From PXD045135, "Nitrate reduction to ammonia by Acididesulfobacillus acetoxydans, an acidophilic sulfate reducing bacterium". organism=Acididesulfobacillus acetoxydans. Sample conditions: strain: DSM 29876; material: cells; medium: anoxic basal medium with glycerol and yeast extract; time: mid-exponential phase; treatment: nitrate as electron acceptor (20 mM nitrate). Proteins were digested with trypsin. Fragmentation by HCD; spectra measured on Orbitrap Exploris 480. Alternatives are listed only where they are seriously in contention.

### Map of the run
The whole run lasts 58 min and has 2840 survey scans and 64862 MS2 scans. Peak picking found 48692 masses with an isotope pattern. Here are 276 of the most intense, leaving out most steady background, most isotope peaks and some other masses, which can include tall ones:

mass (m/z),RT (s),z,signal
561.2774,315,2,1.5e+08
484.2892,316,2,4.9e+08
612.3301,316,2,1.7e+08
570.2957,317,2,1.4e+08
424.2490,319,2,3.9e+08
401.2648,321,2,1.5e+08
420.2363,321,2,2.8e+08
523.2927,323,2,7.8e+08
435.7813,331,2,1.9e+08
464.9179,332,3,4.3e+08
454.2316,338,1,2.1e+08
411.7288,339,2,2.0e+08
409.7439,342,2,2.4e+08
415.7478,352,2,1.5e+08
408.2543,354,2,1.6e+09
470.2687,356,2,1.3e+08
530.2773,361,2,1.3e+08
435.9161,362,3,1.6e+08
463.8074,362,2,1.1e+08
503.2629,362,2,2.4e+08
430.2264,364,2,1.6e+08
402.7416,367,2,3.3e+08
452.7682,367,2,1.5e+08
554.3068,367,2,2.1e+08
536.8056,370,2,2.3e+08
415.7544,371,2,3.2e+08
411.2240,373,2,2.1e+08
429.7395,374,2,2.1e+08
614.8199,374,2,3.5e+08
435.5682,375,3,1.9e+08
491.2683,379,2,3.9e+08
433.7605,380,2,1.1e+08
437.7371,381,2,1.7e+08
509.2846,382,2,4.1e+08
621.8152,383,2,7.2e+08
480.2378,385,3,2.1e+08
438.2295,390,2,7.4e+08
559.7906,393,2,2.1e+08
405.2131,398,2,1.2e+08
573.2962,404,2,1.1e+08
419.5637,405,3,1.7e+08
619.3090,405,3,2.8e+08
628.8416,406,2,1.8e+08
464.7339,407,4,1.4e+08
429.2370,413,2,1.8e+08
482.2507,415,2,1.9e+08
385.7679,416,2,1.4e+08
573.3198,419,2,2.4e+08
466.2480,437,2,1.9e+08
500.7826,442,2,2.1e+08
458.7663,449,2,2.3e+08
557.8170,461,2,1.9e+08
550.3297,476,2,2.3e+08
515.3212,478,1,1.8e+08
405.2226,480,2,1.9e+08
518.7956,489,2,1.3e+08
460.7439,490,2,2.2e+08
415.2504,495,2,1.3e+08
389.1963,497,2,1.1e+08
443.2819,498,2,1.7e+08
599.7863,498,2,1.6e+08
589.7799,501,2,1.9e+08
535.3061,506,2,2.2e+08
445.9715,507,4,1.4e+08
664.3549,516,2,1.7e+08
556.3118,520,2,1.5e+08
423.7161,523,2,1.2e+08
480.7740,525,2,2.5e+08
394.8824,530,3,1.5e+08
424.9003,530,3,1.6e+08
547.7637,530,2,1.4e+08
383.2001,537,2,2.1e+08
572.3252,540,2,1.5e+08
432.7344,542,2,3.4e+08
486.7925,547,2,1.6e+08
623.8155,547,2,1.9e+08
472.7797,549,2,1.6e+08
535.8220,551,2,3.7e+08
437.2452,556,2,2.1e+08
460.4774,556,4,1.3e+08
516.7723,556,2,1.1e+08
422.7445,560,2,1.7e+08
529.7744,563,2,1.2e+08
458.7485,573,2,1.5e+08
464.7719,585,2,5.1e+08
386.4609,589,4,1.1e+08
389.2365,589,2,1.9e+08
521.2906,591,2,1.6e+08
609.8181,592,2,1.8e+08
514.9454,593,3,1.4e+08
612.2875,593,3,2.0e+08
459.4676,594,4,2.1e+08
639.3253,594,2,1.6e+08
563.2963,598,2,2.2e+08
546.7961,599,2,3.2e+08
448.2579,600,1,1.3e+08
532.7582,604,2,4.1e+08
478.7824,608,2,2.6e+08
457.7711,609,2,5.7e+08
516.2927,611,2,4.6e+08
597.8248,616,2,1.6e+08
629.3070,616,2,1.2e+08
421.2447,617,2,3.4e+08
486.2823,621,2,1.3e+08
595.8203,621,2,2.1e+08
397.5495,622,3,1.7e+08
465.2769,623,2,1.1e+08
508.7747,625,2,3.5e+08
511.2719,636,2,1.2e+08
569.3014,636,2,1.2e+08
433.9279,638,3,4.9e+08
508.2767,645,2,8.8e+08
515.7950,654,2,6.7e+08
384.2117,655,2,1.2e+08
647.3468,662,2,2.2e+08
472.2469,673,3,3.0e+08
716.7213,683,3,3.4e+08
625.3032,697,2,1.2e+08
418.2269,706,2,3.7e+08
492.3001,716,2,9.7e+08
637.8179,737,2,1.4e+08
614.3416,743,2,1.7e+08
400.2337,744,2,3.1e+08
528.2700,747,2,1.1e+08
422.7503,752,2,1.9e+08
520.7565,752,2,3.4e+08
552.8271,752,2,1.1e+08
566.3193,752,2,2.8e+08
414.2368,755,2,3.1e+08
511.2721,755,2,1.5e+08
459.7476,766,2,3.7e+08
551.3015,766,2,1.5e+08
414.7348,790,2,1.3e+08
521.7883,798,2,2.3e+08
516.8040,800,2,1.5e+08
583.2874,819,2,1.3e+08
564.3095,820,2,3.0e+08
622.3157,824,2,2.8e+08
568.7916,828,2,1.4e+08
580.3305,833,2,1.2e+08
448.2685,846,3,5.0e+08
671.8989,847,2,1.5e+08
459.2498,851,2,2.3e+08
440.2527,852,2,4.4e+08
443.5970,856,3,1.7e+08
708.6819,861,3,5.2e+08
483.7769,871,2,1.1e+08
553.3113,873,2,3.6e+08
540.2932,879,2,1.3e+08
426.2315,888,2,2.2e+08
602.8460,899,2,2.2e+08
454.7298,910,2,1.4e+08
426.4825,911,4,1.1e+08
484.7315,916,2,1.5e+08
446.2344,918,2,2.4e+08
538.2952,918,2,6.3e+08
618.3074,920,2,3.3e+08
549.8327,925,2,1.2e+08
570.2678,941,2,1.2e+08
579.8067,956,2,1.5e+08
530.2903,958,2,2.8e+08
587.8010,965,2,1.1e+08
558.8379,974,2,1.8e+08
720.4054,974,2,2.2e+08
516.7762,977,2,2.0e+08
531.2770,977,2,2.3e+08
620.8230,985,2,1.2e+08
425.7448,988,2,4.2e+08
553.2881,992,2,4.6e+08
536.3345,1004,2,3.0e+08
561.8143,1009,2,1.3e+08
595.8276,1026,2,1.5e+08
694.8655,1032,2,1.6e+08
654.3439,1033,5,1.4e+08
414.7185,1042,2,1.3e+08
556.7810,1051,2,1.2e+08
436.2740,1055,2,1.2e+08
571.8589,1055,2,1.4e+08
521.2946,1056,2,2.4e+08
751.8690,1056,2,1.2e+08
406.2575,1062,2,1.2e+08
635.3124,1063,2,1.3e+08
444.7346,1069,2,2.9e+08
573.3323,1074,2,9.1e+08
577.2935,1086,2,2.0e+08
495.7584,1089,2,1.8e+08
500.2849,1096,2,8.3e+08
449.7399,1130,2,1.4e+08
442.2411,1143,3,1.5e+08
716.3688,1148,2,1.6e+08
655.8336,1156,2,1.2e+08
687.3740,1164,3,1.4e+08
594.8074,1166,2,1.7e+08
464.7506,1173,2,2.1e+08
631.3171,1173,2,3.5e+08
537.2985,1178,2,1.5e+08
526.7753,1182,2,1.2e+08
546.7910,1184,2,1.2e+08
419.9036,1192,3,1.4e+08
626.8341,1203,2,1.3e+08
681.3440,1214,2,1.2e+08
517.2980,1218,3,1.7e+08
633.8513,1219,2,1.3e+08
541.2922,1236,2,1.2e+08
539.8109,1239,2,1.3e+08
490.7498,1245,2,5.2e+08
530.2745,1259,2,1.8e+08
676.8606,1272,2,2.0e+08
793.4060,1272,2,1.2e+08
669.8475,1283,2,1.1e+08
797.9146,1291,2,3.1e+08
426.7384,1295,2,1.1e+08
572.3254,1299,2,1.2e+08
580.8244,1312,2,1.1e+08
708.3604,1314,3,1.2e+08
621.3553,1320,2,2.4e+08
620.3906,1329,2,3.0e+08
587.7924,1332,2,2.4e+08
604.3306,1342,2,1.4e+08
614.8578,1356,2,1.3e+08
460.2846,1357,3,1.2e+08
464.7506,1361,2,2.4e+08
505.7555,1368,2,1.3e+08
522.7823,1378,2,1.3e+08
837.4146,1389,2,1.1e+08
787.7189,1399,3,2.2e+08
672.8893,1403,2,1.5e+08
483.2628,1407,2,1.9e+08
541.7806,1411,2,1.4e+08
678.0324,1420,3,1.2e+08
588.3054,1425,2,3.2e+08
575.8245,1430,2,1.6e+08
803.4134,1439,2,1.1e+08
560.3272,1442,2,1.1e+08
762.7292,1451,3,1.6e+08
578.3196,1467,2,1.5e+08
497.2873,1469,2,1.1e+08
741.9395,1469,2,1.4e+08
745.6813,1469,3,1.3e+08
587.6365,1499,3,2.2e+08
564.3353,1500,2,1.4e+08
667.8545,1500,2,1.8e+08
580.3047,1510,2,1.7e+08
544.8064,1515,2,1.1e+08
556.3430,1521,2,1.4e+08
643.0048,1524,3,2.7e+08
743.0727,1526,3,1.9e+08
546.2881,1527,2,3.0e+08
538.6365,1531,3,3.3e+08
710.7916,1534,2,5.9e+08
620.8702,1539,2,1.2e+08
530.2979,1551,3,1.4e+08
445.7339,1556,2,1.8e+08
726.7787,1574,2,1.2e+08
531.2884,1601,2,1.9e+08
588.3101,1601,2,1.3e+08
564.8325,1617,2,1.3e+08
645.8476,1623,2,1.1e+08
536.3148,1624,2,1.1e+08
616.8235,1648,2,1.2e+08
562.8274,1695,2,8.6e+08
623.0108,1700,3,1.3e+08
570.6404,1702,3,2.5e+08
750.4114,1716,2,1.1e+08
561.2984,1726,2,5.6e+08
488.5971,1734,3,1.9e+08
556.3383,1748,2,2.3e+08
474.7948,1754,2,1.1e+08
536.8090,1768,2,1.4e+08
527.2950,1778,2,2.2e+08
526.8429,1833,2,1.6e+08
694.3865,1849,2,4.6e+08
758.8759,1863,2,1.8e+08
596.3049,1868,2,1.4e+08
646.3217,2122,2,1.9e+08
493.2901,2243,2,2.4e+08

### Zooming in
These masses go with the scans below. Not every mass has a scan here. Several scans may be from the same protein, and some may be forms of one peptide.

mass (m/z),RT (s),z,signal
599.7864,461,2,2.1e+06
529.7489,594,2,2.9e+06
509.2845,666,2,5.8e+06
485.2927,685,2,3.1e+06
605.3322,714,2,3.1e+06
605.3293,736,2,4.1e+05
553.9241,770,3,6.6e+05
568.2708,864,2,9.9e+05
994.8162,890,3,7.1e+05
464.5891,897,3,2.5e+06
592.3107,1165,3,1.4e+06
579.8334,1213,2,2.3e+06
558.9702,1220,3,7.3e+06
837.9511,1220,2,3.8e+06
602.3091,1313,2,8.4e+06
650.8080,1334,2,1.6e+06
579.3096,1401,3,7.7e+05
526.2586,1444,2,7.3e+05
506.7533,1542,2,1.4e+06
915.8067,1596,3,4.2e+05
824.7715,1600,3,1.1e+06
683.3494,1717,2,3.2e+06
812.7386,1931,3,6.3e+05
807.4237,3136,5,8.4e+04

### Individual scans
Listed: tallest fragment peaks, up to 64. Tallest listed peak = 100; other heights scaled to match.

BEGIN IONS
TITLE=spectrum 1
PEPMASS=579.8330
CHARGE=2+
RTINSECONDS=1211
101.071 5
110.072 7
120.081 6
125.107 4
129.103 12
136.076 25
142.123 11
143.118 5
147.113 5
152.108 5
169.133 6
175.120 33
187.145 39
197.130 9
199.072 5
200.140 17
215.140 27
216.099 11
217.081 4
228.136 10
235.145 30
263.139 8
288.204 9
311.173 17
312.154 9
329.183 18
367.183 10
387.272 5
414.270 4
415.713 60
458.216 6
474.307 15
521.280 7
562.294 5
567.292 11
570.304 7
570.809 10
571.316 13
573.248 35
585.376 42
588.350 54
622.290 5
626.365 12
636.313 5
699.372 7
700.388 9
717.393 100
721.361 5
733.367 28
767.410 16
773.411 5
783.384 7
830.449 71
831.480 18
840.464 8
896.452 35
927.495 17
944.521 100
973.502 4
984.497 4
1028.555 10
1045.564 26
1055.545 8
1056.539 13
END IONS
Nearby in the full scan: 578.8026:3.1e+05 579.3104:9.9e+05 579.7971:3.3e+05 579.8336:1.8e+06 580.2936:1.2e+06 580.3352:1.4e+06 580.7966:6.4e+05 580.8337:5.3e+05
Assigned peaks: y1 at 175.120, a2 at 187.145, b2-H2O at 197.130, internal-NL-CO at 200.140, b2 at 215.140, internal-TN at 216.099, internal-NL at 228.136, y2 at 288.204, b3-H2O at 311.173, b3-NH3 at 312.154, b3 at 329.183, y3 at 387.272, y4 at 474.307, b5 at 571.316, y5 at 588.350, y6 at 717.393, y8-NH3 at 927.495, y8 at 944.521, y9 at 1045.564
Match: LTNLENSVIR
Confidence in the match: almost certain, 99%

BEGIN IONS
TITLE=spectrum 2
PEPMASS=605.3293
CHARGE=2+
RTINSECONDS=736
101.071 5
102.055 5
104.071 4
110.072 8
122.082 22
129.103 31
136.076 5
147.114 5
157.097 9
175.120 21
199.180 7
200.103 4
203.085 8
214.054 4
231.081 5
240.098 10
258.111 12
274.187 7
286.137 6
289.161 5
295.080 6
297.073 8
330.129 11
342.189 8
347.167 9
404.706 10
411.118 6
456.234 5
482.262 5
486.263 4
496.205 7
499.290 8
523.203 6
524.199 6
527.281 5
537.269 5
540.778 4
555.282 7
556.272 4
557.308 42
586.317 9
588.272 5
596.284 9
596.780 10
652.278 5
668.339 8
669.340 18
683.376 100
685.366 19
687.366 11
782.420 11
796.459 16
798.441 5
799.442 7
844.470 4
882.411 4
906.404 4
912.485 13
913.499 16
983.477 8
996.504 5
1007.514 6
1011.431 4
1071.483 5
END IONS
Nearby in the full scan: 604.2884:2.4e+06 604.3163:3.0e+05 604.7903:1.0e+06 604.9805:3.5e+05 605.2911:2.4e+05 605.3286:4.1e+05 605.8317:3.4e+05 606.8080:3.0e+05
Assigned peaks: immonium Q at 101.071, immonium E at 102.055, a2 at 129.103, y1 at 147.114, b2 at 157.097, b3 at 286.137, y7++ at 342.189, a5 at 499.290, b5 at 527.281, internal-PPAEAA at 537.269, y6 at 586.317, y7 at 683.376, y8 at 796.459
Match: GVEQLPPAEAAK
Confidence in the match: almost certain, 99%

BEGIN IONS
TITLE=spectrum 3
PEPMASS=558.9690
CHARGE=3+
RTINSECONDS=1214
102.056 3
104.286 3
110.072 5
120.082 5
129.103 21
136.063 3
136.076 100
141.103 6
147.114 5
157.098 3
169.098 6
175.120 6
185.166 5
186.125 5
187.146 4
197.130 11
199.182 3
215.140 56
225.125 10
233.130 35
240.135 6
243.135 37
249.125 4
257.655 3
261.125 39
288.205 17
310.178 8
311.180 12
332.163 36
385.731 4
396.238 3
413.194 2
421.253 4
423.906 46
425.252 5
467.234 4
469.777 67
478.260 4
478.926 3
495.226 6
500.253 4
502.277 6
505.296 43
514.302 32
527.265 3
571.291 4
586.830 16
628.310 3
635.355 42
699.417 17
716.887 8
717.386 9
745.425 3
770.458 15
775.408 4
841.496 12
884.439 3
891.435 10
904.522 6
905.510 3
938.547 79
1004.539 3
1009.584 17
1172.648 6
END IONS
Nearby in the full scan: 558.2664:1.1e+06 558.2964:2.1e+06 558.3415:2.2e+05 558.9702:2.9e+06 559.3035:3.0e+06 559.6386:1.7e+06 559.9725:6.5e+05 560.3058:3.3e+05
Assigned peaks: a1 at 102.056, immonium Y at 136.076, internal-AP-CO at 141.103, internal-AP at 169.098, y1 at 175.120, internal-GK at 186.125, a2 at 215.140, b2-H2O at 225.125, internal-YP-CO at 233.130, internal-APA at 240.135, b2 at 243.135, y4++ at 257.655, internal-YP at 261.125, y2 at 288.205, internal-PYA at 332.163, y7++ at 385.731, y8++ at 421.253, y12+++ at 423.906, internal-PAAGK at 425.252, y9++ at 469.777, y13+++ at 478.260, internal-YPYA at 495.226, internal-PYAPA at 500.253, y10++ at 505.296, y4 at 514.302, internal-PYAPAA at 571.291, y11++ at 586.830, y12++ at 635.355, y6 at 699.417, y13++ at 716.887, y13++ M+1 at 717.386, y7 at 770.458, y8 at 841.496, y9 at 938.547, y10 at 1009.584, y11 at 1172.648
Match: ELYPYAPAAGKPELR
Confidence in the match: almost certain, 99%

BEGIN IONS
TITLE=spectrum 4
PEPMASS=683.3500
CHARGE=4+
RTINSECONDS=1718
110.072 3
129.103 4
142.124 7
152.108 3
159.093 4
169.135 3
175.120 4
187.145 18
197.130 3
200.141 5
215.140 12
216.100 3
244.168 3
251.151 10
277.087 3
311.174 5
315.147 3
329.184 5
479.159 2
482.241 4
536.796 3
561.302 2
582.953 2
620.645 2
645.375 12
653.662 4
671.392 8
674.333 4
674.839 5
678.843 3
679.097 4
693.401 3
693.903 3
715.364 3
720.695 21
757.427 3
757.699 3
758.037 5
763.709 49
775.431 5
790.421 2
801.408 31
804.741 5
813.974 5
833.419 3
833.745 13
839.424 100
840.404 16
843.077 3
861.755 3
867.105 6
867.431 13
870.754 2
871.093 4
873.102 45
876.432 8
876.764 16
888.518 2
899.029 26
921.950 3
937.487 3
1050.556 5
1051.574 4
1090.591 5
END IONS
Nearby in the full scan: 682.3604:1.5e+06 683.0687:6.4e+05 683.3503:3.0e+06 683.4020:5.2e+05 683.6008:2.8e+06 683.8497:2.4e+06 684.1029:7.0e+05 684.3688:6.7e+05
Compared with scan 1, this peptide measures about 1571.72 Da heavier. Recurring here: scan 1's b2, b3 and y1.
Assigned peaks: y1 at 175.120, a2 at 187.145, b2-H2O at 197.130, b2 at 215.140, internal-TN at 216.100, b3-H2O at 311.174, b3 at 329.184, y14+++ at 582.953, y15+++ at 620.645, y16+++ at 653.662, y11++ at 674.333, y11++ M+1 at 674.839, parent-H2O++++ at 678.843, parent-NH3++++ at 679.097, y18+++ at 720.695, y19+++ at 763.709, y20+++ at 801.408, y21+++ at 839.424, y22+++ at 873.102, y15-NH3++ at 921.950
Match: LTNLENSVIRNEQAVREEMSQNR
Confidence in the match: highly likely, 90%

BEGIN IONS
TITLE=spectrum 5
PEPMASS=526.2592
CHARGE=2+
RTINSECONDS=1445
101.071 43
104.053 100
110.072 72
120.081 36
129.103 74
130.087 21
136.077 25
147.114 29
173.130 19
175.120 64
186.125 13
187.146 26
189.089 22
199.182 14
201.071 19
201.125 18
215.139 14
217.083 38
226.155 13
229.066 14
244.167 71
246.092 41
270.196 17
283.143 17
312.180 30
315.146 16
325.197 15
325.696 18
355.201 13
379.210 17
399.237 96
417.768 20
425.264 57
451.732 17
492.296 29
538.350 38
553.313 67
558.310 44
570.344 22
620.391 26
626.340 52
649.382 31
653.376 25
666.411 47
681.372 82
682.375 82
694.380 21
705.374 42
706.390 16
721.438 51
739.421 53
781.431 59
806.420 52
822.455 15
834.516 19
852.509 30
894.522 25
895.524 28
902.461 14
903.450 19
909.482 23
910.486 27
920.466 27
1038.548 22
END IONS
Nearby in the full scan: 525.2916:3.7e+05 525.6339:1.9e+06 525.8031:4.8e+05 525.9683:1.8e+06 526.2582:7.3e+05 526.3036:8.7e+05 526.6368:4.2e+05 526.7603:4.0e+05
Assigned peaks: immonium Q at 101.071, immonium M at 104.053, immonium F at 120.081, y1-H2O at 129.103, y1-NH3 at 130.087, y1 at 147.114, y2-H2O at 226.155, b2-NH3 at 229.066, y2 at 244.167, b2 at 246.092, y3-NH3 at 355.201, y7-H2O++ at 451.732, y4 at 558.310, y5 at 705.374, y6 at 806.420, y7-H2O at 902.461, y7-NH3 at 903.450, y7 at 920.466
Match: MNTFWQPK
Confidence in the match: almost certain, 99%
Apparently also in the isolation window: RIEPGQLDQLLHR/3 at m/z 525.63, with y1 at 175.120, b2 at 270.196, y2 at 312.180, b3 at 399.237, y3 at 425.264, y4 at 538.350, b5 at 553.313, y5 at 666.411, b6 at 681.372, y6 at 781.431, y7 at 894.522, b8 at 909.482

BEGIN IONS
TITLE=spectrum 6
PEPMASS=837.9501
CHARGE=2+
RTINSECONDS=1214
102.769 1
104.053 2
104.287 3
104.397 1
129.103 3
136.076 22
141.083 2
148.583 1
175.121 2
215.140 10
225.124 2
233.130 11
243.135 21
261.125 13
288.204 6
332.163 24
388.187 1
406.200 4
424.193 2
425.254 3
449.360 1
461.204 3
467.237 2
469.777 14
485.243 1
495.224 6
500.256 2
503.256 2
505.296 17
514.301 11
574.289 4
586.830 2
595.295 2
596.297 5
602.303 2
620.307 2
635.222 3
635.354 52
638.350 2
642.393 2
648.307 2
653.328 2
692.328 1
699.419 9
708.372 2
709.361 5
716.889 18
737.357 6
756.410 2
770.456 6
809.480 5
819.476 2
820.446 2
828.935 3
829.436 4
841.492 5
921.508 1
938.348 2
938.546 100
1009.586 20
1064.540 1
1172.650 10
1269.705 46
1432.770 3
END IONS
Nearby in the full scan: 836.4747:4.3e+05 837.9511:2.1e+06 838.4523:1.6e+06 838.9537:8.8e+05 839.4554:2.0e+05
The same neutral mass as scan 3, at another charge and at about the same time. Recurring here: that scan's y9, y9++, y10, y10++, y11, y11++, y12++ and y13++.
Assigned peaks: immonium Y at 136.076, y1 at 175.121, a2 at 215.140, b2-H2O at 225.124, internal-YP-CO at 233.130, b2 at 243.135, internal-YP at 261.125, y2 at 288.204, internal-PYA at 332.163, b3-H2O at 388.187, b3 at 406.200, internal-YPY at 424.193, internal-PAAGK at 425.254, y9++ at 469.777, b4-H2O at 485.243, internal-YPYA at 495.224, internal-PYAPA at 500.256, b4 at 503.256, y10++ at 505.296, y4 at 514.301, y11++ at 586.830, y12++ at 635.354, y5 at 642.393, b5-H2O at 648.307, y6 at 699.419, y13-NH3++ at 708.372, a6 at 709.361, y13++ at 716.889, b6 at 737.357, y7 at 770.456, parent-NH3++ at 829.436, y8 at 841.492, y9 at 938.546, y10 at 1009.586, y11 at 1172.650, y12 at 1269.705, y13 at 1432.770
Match: ELYPYAPAAGKPELR
Confidence in the match: almost certain, 99%

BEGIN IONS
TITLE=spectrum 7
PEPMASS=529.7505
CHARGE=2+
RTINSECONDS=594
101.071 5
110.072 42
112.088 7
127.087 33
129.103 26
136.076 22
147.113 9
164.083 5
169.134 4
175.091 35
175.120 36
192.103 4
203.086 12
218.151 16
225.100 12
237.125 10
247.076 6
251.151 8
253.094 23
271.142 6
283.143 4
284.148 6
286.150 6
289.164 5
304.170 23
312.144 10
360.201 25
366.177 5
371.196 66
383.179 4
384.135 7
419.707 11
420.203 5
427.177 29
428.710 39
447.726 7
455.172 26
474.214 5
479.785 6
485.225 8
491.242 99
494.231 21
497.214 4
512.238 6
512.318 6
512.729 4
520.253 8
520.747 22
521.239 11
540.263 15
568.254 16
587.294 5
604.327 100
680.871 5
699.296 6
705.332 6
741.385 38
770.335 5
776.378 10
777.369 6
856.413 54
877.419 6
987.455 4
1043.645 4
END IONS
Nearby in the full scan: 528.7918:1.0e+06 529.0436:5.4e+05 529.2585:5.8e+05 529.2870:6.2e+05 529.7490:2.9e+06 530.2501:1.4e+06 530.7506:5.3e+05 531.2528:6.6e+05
Assigned peaks: immonium H at 110.072, immonium R-NH3 at 112.088, a2 at 175.091, y1 at 175.120, b2 at 203.086, internal-DH-CO at 225.100, internal-MD at 247.076, internal-HL at 251.151, internal-DH at 253.094, y2 at 289.164, y3 at 360.201, internal-DHL at 366.177, y6++ at 371.196, internal-MDH at 384.135, y7-H2O++ at 419.707, a4 at 427.177, y7++ at 428.710, b4 at 455.172, y4-NH3 at 474.214, y8-H2O++ at 485.225, y4 at 491.242, y8++ at 494.231, parent-H2O++ at 520.747, parent-NH3++ at 521.239, a5 at 540.263, b5 at 568.254, y5-NH3 at 587.294, y5 at 604.327, b6 at 699.296, y6 at 741.385, b7 at 770.335, y7 at 856.413, y8 at 987.455
Match: AMDHLMANR
Confidence in the match: almost certain, 99%

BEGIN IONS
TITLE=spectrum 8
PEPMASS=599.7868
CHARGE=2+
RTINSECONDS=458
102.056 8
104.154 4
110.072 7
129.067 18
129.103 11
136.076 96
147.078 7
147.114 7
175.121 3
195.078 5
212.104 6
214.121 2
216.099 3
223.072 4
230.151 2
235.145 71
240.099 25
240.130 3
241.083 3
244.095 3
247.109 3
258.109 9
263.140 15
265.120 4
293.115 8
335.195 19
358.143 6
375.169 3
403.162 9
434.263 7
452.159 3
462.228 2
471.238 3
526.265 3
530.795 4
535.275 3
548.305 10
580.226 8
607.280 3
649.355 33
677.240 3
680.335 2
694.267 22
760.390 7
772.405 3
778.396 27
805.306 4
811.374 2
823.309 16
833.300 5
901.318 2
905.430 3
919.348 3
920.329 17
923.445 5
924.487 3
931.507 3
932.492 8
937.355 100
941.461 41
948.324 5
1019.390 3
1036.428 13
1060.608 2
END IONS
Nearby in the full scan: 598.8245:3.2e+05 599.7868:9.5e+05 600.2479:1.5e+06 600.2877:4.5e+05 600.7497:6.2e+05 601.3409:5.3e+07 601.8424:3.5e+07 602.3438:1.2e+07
Assigned peaks: a1 at 102.056, y1-H2O at 129.103, immonium Y at 136.076, y1 at 147.114, internal-NV at 214.121, internal-TN at 216.099, y2-H2O at 230.151, b2-H2O at 240.099, b2-NH3 at 241.083, b2 at 258.109, internal-YE-CO at 265.120, internal-YE at 293.115, y3 at 335.195, b3-H2O at 403.162, y4 at 434.263, y8-H2O++ at 462.228, y8++ at 471.238, y9-H2O++ at 526.265, y5 at 548.305, y6 at 649.355, y7-H2O at 760.390, y7 at 778.396, y8-H2O at 923.445, y8 at 941.461
Match: EQYETNVSTK
Confidence in the match: almost certain, 99%

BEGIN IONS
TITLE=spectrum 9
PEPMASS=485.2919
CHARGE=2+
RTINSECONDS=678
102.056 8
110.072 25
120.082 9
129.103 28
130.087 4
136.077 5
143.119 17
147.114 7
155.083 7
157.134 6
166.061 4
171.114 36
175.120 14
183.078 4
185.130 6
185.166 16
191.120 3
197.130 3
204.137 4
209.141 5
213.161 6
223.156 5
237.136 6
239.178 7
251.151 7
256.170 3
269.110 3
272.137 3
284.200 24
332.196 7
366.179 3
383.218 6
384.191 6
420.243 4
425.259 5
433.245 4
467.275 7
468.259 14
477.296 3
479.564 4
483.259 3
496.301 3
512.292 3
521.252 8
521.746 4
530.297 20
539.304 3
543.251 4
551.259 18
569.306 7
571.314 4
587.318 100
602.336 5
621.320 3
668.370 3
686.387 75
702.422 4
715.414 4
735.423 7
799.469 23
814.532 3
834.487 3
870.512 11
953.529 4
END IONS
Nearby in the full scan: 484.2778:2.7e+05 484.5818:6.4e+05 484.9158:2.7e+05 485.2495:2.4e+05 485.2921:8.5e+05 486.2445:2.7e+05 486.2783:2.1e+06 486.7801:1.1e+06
Assigned peaks: y1-H2O at 129.103, y1-NH3 at 130.087, a2 at 143.119, y1 at 147.114, internal-GP at 155.083, internal-AI-CO at 157.134, b2 at 171.114, internal-AI at 185.130, internal-IV-CO at 185.166, y2 at 204.137, internal-IV at 213.161, b3 at 284.200, y4 at 332.196, internal-PTGAG at 384.191, y5 at 433.245, y6-H2O at 512.292, y6 at 530.297, y7-H2O at 569.306, y7 at 587.318, y8-H2O at 668.370, y8 at 686.387, y9 at 799.469, y10 at 870.512
Match: VAIVGPTGAGK
Confidence in the match: almost certain, 99%

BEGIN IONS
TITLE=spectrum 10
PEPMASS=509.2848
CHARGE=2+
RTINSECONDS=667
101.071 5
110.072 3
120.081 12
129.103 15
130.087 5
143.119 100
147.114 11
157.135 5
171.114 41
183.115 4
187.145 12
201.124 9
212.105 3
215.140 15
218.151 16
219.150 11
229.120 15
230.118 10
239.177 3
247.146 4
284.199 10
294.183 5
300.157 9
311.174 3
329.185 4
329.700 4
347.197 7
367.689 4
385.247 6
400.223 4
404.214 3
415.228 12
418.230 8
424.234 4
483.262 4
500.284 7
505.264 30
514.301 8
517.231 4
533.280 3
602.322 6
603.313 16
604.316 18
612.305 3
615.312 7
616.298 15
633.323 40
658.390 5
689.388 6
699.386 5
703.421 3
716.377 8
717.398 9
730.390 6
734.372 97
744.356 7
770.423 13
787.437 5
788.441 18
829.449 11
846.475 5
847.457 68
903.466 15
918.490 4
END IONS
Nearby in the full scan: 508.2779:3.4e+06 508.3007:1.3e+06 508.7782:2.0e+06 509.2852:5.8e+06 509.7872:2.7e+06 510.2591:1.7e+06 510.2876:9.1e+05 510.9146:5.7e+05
Assigned peaks: immonium Q at 101.071, y1-H2O at 129.103, y1-NH3 at 130.087, a2 at 143.119, y1 at 147.114, b2 at 171.114, internal-LT-CO at 187.145, y2-NH3 at 201.124, internal-LT at 215.140, y2 at 218.151, b3 at 284.199, y3-H2O at 329.185, y3 at 347.197, y7++ at 367.689, b4 at 385.247, y4-H2O at 400.223, y8-H2O++ at 415.228, y4 at 418.230, y8++ at 424.234, parent-H2O++ at 500.284, y5 at 505.264, y6-H2O at 615.312, y6-NH3 at 616.298, y6 at 633.323, y7 at 734.372, y8-H2O at 829.449, y8 at 847.457
Match: GILTQSAEAK
Confidence in the match: almost certain, 99%
Apparently also in the isolation window: LDALAQEGAK/2 at m/z 508.28, with b2 at 229.120, b3 at 300.157, y4 at 404.214, y6 at 603.313, y8 at 787.437

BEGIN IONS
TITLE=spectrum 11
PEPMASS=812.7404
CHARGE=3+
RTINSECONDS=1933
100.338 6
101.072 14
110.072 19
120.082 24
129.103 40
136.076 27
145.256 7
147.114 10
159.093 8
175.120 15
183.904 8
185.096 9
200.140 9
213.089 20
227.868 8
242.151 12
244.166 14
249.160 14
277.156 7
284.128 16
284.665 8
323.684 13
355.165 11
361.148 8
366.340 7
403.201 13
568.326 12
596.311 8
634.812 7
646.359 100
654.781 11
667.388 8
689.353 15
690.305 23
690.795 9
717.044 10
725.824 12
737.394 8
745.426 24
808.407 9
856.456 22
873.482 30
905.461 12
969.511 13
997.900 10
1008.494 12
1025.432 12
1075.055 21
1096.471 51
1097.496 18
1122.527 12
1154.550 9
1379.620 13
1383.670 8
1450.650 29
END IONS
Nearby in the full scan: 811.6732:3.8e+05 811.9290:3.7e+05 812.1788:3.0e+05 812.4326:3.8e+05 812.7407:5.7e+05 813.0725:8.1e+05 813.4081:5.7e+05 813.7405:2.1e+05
Assigned peaks: immonium Q at 101.072, immonium H at 110.072, immonium F at 120.082, y1-H2O at 129.103, immonium Y at 136.076, y1 at 147.114, internal-PD at 213.089, internal-IQ at 242.151, y2 at 244.166, a2 at 249.160, b2 at 277.156, internal-APD at 284.128, y6++ at 323.684, internal-APDA at 355.165, internal-PGFT at 403.201, internal-PDAAIQ at 596.311, y6 at 646.359, b11++ at 654.781, b12++ at 690.305, b13++ at 725.824, y7 at 745.426, y8-NH3 at 856.456, y8 at 873.482, b8 at 1025.432, b9 at 1096.471, b13 at 1450.650
Match: LYEYGHDFAPDAAIQVPGFTPK
Confidence in the match: almost certain, 99%

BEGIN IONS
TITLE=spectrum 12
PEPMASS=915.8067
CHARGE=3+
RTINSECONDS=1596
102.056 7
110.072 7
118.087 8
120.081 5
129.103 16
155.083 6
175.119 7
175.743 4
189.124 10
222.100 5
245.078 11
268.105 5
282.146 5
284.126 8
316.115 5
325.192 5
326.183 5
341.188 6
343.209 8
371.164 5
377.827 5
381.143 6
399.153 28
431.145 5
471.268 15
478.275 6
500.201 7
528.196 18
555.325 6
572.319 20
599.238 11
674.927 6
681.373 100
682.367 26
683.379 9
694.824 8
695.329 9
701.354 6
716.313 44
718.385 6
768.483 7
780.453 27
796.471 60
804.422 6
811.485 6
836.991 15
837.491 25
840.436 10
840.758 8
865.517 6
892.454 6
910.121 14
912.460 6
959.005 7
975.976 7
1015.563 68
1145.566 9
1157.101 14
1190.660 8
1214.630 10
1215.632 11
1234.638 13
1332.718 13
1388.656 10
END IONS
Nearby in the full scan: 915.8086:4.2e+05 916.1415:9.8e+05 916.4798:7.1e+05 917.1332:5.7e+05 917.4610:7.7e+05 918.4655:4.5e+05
Assigned peaks: immonium E at 102.056, y1 at 118.087, y2 at 189.124, internal-PGE at 284.126, internal-DEA at 316.115, internal-PGED at 399.153, internal-GEDE at 431.145, internal-PGEDE at 528.196, b5 at 555.325, b6 at 683.379, y7 at 716.313, b15++ at 780.453, b7 at 796.471, b16++ at 836.991, b16++ M+1 at 837.491, b17++ at 865.517, parent-NH3+++ at 910.121, b20++ at 1015.563, b23++ at 1157.101, b11 at 1190.660, b24++ at 1214.630, b13 at 1332.718
Match: LRGVEQLPPAEAAKVIGEGNPGEDEAV
Confidence in the match: highly likely, 90%

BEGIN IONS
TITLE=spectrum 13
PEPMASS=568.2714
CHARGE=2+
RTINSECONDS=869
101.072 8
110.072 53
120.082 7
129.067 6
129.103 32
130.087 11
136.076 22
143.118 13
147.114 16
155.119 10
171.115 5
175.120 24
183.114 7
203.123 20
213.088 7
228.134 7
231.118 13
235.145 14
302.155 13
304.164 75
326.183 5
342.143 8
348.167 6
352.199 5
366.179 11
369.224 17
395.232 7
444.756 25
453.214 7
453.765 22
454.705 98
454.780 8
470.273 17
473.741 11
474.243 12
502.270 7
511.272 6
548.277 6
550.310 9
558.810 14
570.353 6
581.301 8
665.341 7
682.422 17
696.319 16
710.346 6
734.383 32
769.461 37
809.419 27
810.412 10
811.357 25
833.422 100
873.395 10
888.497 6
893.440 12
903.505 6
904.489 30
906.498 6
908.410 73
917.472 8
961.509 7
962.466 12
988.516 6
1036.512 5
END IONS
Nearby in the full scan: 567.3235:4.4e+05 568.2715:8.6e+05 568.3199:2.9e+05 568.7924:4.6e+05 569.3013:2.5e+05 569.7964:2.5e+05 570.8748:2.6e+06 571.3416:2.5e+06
Assigned peaks: a2 at 101.072, immonium F at 120.082, b2 at 129.067, y1-H2O at 129.103, y1-NH3 at 130.087, y1 at 147.114, b3 at 228.134, y3 at 395.232, y8++ at 454.705, y5 at 581.301, y6 at 696.319, y7 at 811.357, y8 at 908.410
Match: AGVPDDGEFTK
Confidence in the match: almost certain, 99%

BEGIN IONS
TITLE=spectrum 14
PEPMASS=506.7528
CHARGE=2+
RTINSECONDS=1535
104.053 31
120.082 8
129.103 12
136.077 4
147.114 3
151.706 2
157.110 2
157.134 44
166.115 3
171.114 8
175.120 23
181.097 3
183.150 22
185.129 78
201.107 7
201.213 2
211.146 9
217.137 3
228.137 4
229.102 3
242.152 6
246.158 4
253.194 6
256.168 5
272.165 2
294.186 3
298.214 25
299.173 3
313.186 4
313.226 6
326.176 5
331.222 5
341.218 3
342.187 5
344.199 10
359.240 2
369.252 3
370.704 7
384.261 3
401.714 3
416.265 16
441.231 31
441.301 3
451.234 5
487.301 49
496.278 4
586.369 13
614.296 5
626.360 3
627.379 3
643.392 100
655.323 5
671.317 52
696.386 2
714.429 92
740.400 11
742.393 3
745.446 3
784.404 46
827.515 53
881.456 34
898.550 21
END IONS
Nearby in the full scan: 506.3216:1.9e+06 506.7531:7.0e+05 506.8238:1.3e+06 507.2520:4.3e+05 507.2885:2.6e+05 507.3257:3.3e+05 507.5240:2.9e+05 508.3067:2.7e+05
Assigned peaks: immonium M at 104.053, immonium F at 120.082, immonium Y at 136.077, y1-H2O at 157.110, y1 at 175.120, a2 at 201.107, b2 at 229.102, b3 at 342.187, y7++ at 441.231, y3 at 451.234, y4 at 614.296, y5 at 671.317, y6 at 784.404, y7 at 881.456
Match: MPLGYFER
Confidence in the match: almost certain, 99%
Apparently also in the isolation window: IALAGVAGLAR/2 at m/z 506.32, with b2 at 185.129, y2 at 246.158, b3 at 298.214, y3 at 359.240, b4 at 369.252, y4 at 416.265, y5 at 487.301, y6 at 586.369, y7 at 643.392, y8 at 714.429, y9 at 827.515, y10 at 898.550

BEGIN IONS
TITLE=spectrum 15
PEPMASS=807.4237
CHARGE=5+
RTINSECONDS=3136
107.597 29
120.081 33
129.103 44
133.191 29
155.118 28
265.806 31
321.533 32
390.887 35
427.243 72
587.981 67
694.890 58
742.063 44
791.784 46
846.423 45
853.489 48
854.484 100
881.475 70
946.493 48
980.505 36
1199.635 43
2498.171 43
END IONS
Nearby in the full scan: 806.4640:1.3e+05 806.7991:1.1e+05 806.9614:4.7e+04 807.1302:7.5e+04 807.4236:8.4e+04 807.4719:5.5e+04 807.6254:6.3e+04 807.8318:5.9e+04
Assigned peaks: nothing assigned
Match: no reliable match

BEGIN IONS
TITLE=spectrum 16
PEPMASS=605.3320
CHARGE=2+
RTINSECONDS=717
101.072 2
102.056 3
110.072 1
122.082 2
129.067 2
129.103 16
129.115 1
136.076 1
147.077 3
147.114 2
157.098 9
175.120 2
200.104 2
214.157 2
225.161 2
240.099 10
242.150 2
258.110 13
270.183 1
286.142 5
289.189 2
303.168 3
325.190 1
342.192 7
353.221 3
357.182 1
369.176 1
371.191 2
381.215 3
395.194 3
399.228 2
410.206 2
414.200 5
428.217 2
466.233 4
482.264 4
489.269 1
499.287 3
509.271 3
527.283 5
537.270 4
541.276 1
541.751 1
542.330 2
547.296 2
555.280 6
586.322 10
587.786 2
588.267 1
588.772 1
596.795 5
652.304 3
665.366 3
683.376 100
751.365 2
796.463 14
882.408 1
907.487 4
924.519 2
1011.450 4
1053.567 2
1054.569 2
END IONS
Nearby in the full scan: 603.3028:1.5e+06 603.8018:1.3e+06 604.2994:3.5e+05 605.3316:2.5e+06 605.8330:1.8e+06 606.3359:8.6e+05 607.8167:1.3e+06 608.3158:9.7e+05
The same precursor as scan 2 and at about the same time. The peaks in common include that scan's b2, b3, b5, y1, y6, y7, y7++ and y8.
Assigned peaks: immonium Q at 101.072, immonium E at 102.056, a2 at 129.103, y1 at 147.114, b2 at 157.098, internal-QL-CO at 214.157, internal-EQ-H2O at 240.099, internal-QL at 242.150, internal-EQ at 258.110, b3 at 286.142, y3 at 289.189, y7++ at 342.192, internal-VEQ at 357.182, internal-PAEA at 369.176, internal-PPAE at 395.194, b4 at 414.200, internal-PPAEA at 466.233, y5 at 489.269, a5 at 499.287, b5-H2O at 509.271, b5 at 527.283, internal-PPAEAA at 537.270, y6 at 586.322, y7-H2O at 665.366, y7 at 683.376, y8 at 796.463, y9-NH3 at 907.487, y9 at 924.519, y10 at 1053.567, y10 M+1 at 1054.569
Match: GVEQLPPAEAAK
Confidence in the match: almost certain, 99%
Apparently also in the isolation window: AQEMVSTEMGK/2 at m/z 605.78, with b2 at 200.104, y6 at 652.304, y7 at 751.365, y8 at 882.408, y9 at 1011.450

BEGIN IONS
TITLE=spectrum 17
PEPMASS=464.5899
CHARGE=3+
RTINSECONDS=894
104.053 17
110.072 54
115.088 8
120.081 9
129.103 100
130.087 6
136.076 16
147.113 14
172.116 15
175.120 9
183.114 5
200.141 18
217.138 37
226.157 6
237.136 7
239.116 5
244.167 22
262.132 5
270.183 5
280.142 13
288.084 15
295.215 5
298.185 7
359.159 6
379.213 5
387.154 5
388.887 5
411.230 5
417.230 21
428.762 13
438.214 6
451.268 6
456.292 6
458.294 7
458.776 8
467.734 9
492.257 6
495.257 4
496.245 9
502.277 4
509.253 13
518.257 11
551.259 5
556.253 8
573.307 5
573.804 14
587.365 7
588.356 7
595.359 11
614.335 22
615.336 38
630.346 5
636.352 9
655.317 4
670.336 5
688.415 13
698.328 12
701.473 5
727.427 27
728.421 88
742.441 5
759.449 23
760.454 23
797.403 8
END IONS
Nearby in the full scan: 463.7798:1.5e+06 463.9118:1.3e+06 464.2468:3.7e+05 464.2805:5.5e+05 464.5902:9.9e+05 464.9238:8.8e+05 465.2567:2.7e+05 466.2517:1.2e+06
Assigned peaks: immonium H at 110.072, a2 at 115.088, immonium F at 120.081, y1-H2O at 129.103, y1-NH3 at 130.087, y1 at 147.113, y2-H2O at 226.157, y2 at 244.167, b3-H2O at 262.132, b3 at 280.142, y5++ at 298.185, b4 at 379.213, y11+++ at 417.230, internal-VHTL at 451.268, y4 at 458.294, b9++ at 467.734, b10-H2O++ at 509.253, b10++ at 518.257, b6 at 551.259, y5 at 595.359, a7 at 670.336, b7 at 698.328, b8 at 797.403
Match: AAHVDGFVHTLPK
Confidence in the match: almost certain, 99%

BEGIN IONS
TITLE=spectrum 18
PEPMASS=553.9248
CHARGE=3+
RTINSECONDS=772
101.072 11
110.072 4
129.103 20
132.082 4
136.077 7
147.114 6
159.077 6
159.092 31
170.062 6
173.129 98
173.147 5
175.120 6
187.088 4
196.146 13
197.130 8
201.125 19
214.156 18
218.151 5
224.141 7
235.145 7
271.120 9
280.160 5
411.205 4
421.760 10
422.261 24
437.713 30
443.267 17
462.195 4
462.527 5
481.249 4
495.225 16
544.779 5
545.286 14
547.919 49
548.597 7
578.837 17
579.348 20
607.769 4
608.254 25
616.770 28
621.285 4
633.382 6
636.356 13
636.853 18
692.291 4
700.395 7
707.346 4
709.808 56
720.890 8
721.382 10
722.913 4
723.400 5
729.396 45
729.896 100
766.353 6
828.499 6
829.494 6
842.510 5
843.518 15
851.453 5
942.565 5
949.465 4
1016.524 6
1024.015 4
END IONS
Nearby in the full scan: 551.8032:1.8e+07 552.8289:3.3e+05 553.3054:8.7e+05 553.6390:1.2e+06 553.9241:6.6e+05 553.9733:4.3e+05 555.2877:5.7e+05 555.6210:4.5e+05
Assigned peaks: a1 at 101.072, immonium W at 159.092, y1 at 175.120, a2 at 214.156, b2-H2O at 224.141, y6++ at 280.160, b3-NH3 at 411.205, y9++ at 437.713, y10++ at 495.225, parent-H2O+++ at 547.919, y12-H2O++ at 607.769, y12-NH3++ at 608.254, y12++ at 616.770, y13++ at 709.808, y14++ at 766.353
Match: QLWQDDGEEGGGGRR
Confidence in the match: almost certain, 99%

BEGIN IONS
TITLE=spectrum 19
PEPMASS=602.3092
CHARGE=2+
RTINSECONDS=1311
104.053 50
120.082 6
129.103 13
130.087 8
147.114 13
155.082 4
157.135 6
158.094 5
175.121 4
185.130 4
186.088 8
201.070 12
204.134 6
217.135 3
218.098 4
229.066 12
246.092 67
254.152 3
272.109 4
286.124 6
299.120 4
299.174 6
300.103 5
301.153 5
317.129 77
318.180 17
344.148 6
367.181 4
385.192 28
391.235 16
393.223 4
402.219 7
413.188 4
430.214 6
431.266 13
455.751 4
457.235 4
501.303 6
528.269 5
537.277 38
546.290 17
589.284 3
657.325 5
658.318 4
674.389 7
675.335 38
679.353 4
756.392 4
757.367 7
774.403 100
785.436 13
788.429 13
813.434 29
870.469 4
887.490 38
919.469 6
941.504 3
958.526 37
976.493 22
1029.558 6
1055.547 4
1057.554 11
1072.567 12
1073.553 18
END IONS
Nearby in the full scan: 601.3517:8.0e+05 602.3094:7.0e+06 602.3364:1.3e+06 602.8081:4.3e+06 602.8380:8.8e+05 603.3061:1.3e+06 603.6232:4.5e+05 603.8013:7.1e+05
Assigned peaks: immonium M at 104.053, y1-H2O at 129.103, y1-NH3 at 130.087, y1 at 147.114, internal-AI-CO at 157.135, internal-NA-CO at 158.094, internal-AI at 185.130, internal-NA at 186.088, y2 at 204.134, a2 at 218.098, b2-NH3 at 229.066, b2 at 246.092, b3-H2O at 299.120, internal-NAI at 299.174, b3-NH3 at 300.103, y3-NH3 at 301.153, b3 at 317.129, y3 at 318.180, internal-VED at 344.148, a4 at 402.219, b4-NH3 at 413.188, b4 at 430.214, y4 at 431.266, internal-IVED at 457.235, y5 at 546.290, y6-H2O at 657.325, y6 at 675.335, y7-H2O at 756.392, y7 at 774.403, y8-NH3 at 870.469, y8 at 887.490, y9-NH3 at 941.504, y9 at 958.526, y10-NH3 at 1055.547, y10 at 1072.567
Match: MNAIVEDLNGK
Confidence in the match: almost certain, 99%

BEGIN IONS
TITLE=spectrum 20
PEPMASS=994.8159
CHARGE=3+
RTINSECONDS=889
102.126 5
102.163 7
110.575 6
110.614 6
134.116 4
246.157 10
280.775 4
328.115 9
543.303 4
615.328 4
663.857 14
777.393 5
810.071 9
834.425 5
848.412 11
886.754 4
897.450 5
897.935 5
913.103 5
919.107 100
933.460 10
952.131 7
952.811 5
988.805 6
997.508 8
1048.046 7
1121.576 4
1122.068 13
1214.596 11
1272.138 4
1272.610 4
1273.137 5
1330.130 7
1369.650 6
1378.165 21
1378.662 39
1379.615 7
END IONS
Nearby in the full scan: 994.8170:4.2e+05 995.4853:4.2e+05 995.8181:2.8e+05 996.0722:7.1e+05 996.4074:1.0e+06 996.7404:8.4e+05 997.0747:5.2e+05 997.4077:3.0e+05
Assigned peaks: y2 at 246.157, internal-PDD at 328.115, y9 at 897.450, y17++ at 897.935, y26+++ at 919.107, y18++ at 933.460, y27+++ at 952.131, parent-H2O+++ at 988.805, y19++ at 997.508, y20++ at 1048.046, y21++ at 1121.576, y23++ at 1214.596, y24++ at 1272.138, y26-NH3++ at 1369.650, y26++ at 1378.165, y26++ M+1 at 1378.662
Match: AGVPDDGEFTKAQNAPTRTEPAGEPAEAR
Confidence in the match: highly likely, 90%

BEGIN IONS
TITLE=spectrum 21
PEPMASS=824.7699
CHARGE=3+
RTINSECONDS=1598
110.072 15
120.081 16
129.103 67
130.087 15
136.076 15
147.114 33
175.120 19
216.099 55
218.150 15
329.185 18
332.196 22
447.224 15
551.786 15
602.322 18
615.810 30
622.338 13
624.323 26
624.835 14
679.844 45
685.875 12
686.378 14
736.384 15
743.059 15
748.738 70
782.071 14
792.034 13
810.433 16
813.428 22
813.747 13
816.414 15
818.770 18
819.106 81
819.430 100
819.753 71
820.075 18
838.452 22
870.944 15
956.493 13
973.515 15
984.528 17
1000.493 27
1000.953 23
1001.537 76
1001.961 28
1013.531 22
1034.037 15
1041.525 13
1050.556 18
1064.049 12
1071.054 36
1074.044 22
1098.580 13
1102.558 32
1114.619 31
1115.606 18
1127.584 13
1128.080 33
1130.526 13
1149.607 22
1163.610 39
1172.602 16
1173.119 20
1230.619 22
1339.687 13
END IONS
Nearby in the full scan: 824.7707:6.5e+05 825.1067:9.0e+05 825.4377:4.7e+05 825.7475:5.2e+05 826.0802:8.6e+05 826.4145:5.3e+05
Assigned peaks: y1-H2O at 129.103, y1-NH3 at 130.087, y1 at 147.114, y2 at 218.150, y3 at 332.196, y4 at 447.224, b9++ at 551.786, b10++ at 615.810, b11++ at 679.844, y12++ at 685.875, y12++ M+1 at 686.378, b12++ at 736.384, y7-H2O at 813.428, parent-H2O+++ at 818.770, parent-NH3+++ at 819.106, b8-NH3 at 956.493, b8 at 973.515, y9-NH3 at 984.528, y9 at 1001.537, b17++ at 1013.531, b18++ at 1071.054, b9 at 1102.558, y10 at 1114.619, b19++ at 1128.080, b20++ at 1163.610, b10 at 1230.619
Match: LDKMRETVEQQLGLLRDDNAK
Confidence in the match: highly likely, 90%

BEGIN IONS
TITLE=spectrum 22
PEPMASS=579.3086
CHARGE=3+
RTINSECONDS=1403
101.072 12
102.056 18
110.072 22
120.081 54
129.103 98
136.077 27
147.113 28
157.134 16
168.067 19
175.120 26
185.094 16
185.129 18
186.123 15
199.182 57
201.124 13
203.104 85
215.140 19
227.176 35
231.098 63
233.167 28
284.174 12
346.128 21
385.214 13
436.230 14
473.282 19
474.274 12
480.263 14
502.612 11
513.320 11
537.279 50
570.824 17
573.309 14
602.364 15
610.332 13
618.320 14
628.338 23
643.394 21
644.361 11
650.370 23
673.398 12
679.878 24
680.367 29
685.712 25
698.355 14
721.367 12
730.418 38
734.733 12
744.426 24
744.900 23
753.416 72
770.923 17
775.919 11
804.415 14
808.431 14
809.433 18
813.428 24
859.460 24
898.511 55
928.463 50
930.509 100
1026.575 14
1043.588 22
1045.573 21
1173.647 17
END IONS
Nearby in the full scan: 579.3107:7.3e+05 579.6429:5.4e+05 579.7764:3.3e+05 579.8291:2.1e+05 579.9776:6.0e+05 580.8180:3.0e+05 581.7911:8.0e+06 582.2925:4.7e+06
Assigned peaks: immonium E at 102.056, immonium H at 110.072, immonium F at 120.081, y1-H2O at 129.103, y1 at 147.113, a2 at 203.104, b2 at 231.098, y2 at 284.174, y3 at 385.214, internal-FGKF at 480.263, y13+++ at 502.612, y4 at 513.320, parent-H2O+++ at 573.309, y5-H2O at 610.332, y5 at 628.338, y12++ at 679.878, y13-NH3++ at 744.900, y13++ at 753.416, y14-NH3++ at 809.433, y9 at 1026.575, y10 at 1173.647
Match: TEFGKFGDLLDKTHK
Confidence in the match: almost certain, 99%

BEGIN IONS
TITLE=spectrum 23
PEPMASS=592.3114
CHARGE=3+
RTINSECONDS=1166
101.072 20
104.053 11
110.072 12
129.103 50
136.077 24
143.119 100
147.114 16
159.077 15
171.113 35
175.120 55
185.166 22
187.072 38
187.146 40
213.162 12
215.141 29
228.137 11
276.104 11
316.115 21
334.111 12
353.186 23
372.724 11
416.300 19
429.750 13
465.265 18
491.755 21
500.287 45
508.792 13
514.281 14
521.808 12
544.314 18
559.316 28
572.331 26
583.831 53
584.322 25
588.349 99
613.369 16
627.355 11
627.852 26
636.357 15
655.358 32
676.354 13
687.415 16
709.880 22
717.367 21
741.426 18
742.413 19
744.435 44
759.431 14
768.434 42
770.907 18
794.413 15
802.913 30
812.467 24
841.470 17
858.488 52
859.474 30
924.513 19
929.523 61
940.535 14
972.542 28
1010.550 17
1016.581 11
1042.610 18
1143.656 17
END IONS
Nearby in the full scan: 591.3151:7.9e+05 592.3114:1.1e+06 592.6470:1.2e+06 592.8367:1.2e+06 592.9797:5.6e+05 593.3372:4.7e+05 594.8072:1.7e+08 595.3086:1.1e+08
Assigned peaks: immonium Q at 101.072, immonium M at 104.053, a2 at 143.119, internal-GE-CO at 159.077, b2 at 171.113, y1 at 175.120, internal-GE at 187.072, internal-TL-CO at 187.146, internal-TL at 215.141, b3 at 228.137, internal-M(ox)Q at 276.104, internal-GEM(ox) at 334.111, y7++ at 372.724, y3 at 416.300, y8++ at 429.750, y9++ at 465.265, y10++ at 521.808, y11++ at 572.331, y5 at 588.349, y12-H2O++ at 627.355, y12-NH3++ at 627.852, y12++ at 636.357, y6 at 687.415, y13++ at 709.880, y7 at 744.435, y15-CH4SO++ at 770.907, y15++ at 802.913, y8 at 858.488, y9 at 929.523, y10 at 1042.610, y11 at 1143.656
Match: GLGEM(ox)QTLANGVGDLKR
Confidence in the match: almost certain, 99%
Apparently also in the isolation window: EIQAQIPEVR/2 at m/z 591.83, with y4 at 500.287, y5 at 613.369, y6 at 741.426, y7 at 812.467

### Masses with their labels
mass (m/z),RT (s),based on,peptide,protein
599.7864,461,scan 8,EQYETNVSTK,DNA recombination RmuC (A0A8S0WA76)
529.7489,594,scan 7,AMDHLMANR,ABC transporter (A0A8S0WEK1)
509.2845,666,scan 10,GILTQSAEAK,Aminotransferase class I and II (A0A8S0Y3K8)
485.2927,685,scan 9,VAIVGPTGAGK,ABC transporter (A0A8S0WEK1)
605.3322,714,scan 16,GVEQLPPAEAAK,DNA recombination RmuC (A0A8S0WA76)
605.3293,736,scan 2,GVEQLPPAEAAK,DNA recombination RmuC (A0A8S0WA76)
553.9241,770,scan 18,QLWQDDGEEGGGGRR,histidine kinase (A0A8S0XZY9)
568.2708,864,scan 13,AGVPDDGEFTK,histidine kinase (A0A8S0XZY9)
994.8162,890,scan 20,AGVPDDGEFTKAQNAPTRTEPAGEPAEAR,histidine kinase (A0A8S0XZY9)
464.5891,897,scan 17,AAHVDGFVHTLPK,ABC transporter (A0A8S0WEK1)
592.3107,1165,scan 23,GLGEM(ox)QTLANGVGDLKR,DNA recombination RmuC (A0A8S0WA76)
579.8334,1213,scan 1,LTNLENSVIR,DNA recombination RmuC (A0A8S0WA76)
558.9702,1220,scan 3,ELYPYAPAAGKPELR,Aminotransferase class I and II (A0A8S0Y3K8)
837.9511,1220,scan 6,ELYPYAPAAGKPELR,Aminotransferase class I and II (A0A8S0Y3K8)
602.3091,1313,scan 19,MNAIVEDLNGK,Aminotransferase class I and II (A0A8S0Y3K8)
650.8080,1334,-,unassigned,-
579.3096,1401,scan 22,TEFGKFGDLLDKTHK,DNA recombination RmuC (A0A8S0WA76)
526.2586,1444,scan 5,MNTFWQPK,Uncharacterized protein (A0A8S0VVS4)
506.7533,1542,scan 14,MPLGYFER,ABC transporter (A0A8S0WEK1)
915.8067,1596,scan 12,LRGVEQLPPAEAAKVIGEGNPGEDEAV,DNA recombination RmuC (A0A8S0WA76)
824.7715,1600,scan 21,LDKMRETVEQQLGLLRDDNAK,DNA recombination RmuC (A0A8S0WA76)
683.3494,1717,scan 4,LTNLENSVIRNEQAVREEMSQNR,DNA recombination RmuC (A0A8S0WA76)
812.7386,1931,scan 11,LYEYGHDFAPDAAIQVPGFTPK,Uncharacterized protein (A0A8S0VVS4)
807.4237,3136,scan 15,unassigned,-

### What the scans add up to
- Scans 1, 2, 4, 8, 12, 16, 21, 22 and 23: 8 peptides of DNA recombination RmuC (DEACI_4032, A0A8S0WA76). These scans cover residues 35-57, 104-124, 162-178, 205-214, 367-381 and 404-430 of its 430 residues.
- Scans 3, 6, 10 and 19: 3 peptides of Aminotransferase class I and II (DEACI_2848, A0A8S0Y3K8). These scans cover residues 42-52, 76-85 and 121-135 of its 474 residues.
- Scans 5 and 11: 2 peptides of Uncharacterized protein (DEACI_0712, A0A8S0VVS4). These scans cover residues 1-8 and 124-145 of its 215 residues.
- Scans 7, 9, 14 and 17: 4 peptides of ABC transporter (DEACI_0864, A0A8S0WEK1). These scans cover residues 148-155, 410-420, 493-505 and 559-567 of its 626 residues.
- Scans 13, 18 and 20: 3 peptides of histidine kinase (DEACI_3346, A0A8S0XZY9). These scans cover residues 301-315 and 355-383 of its 706 residues.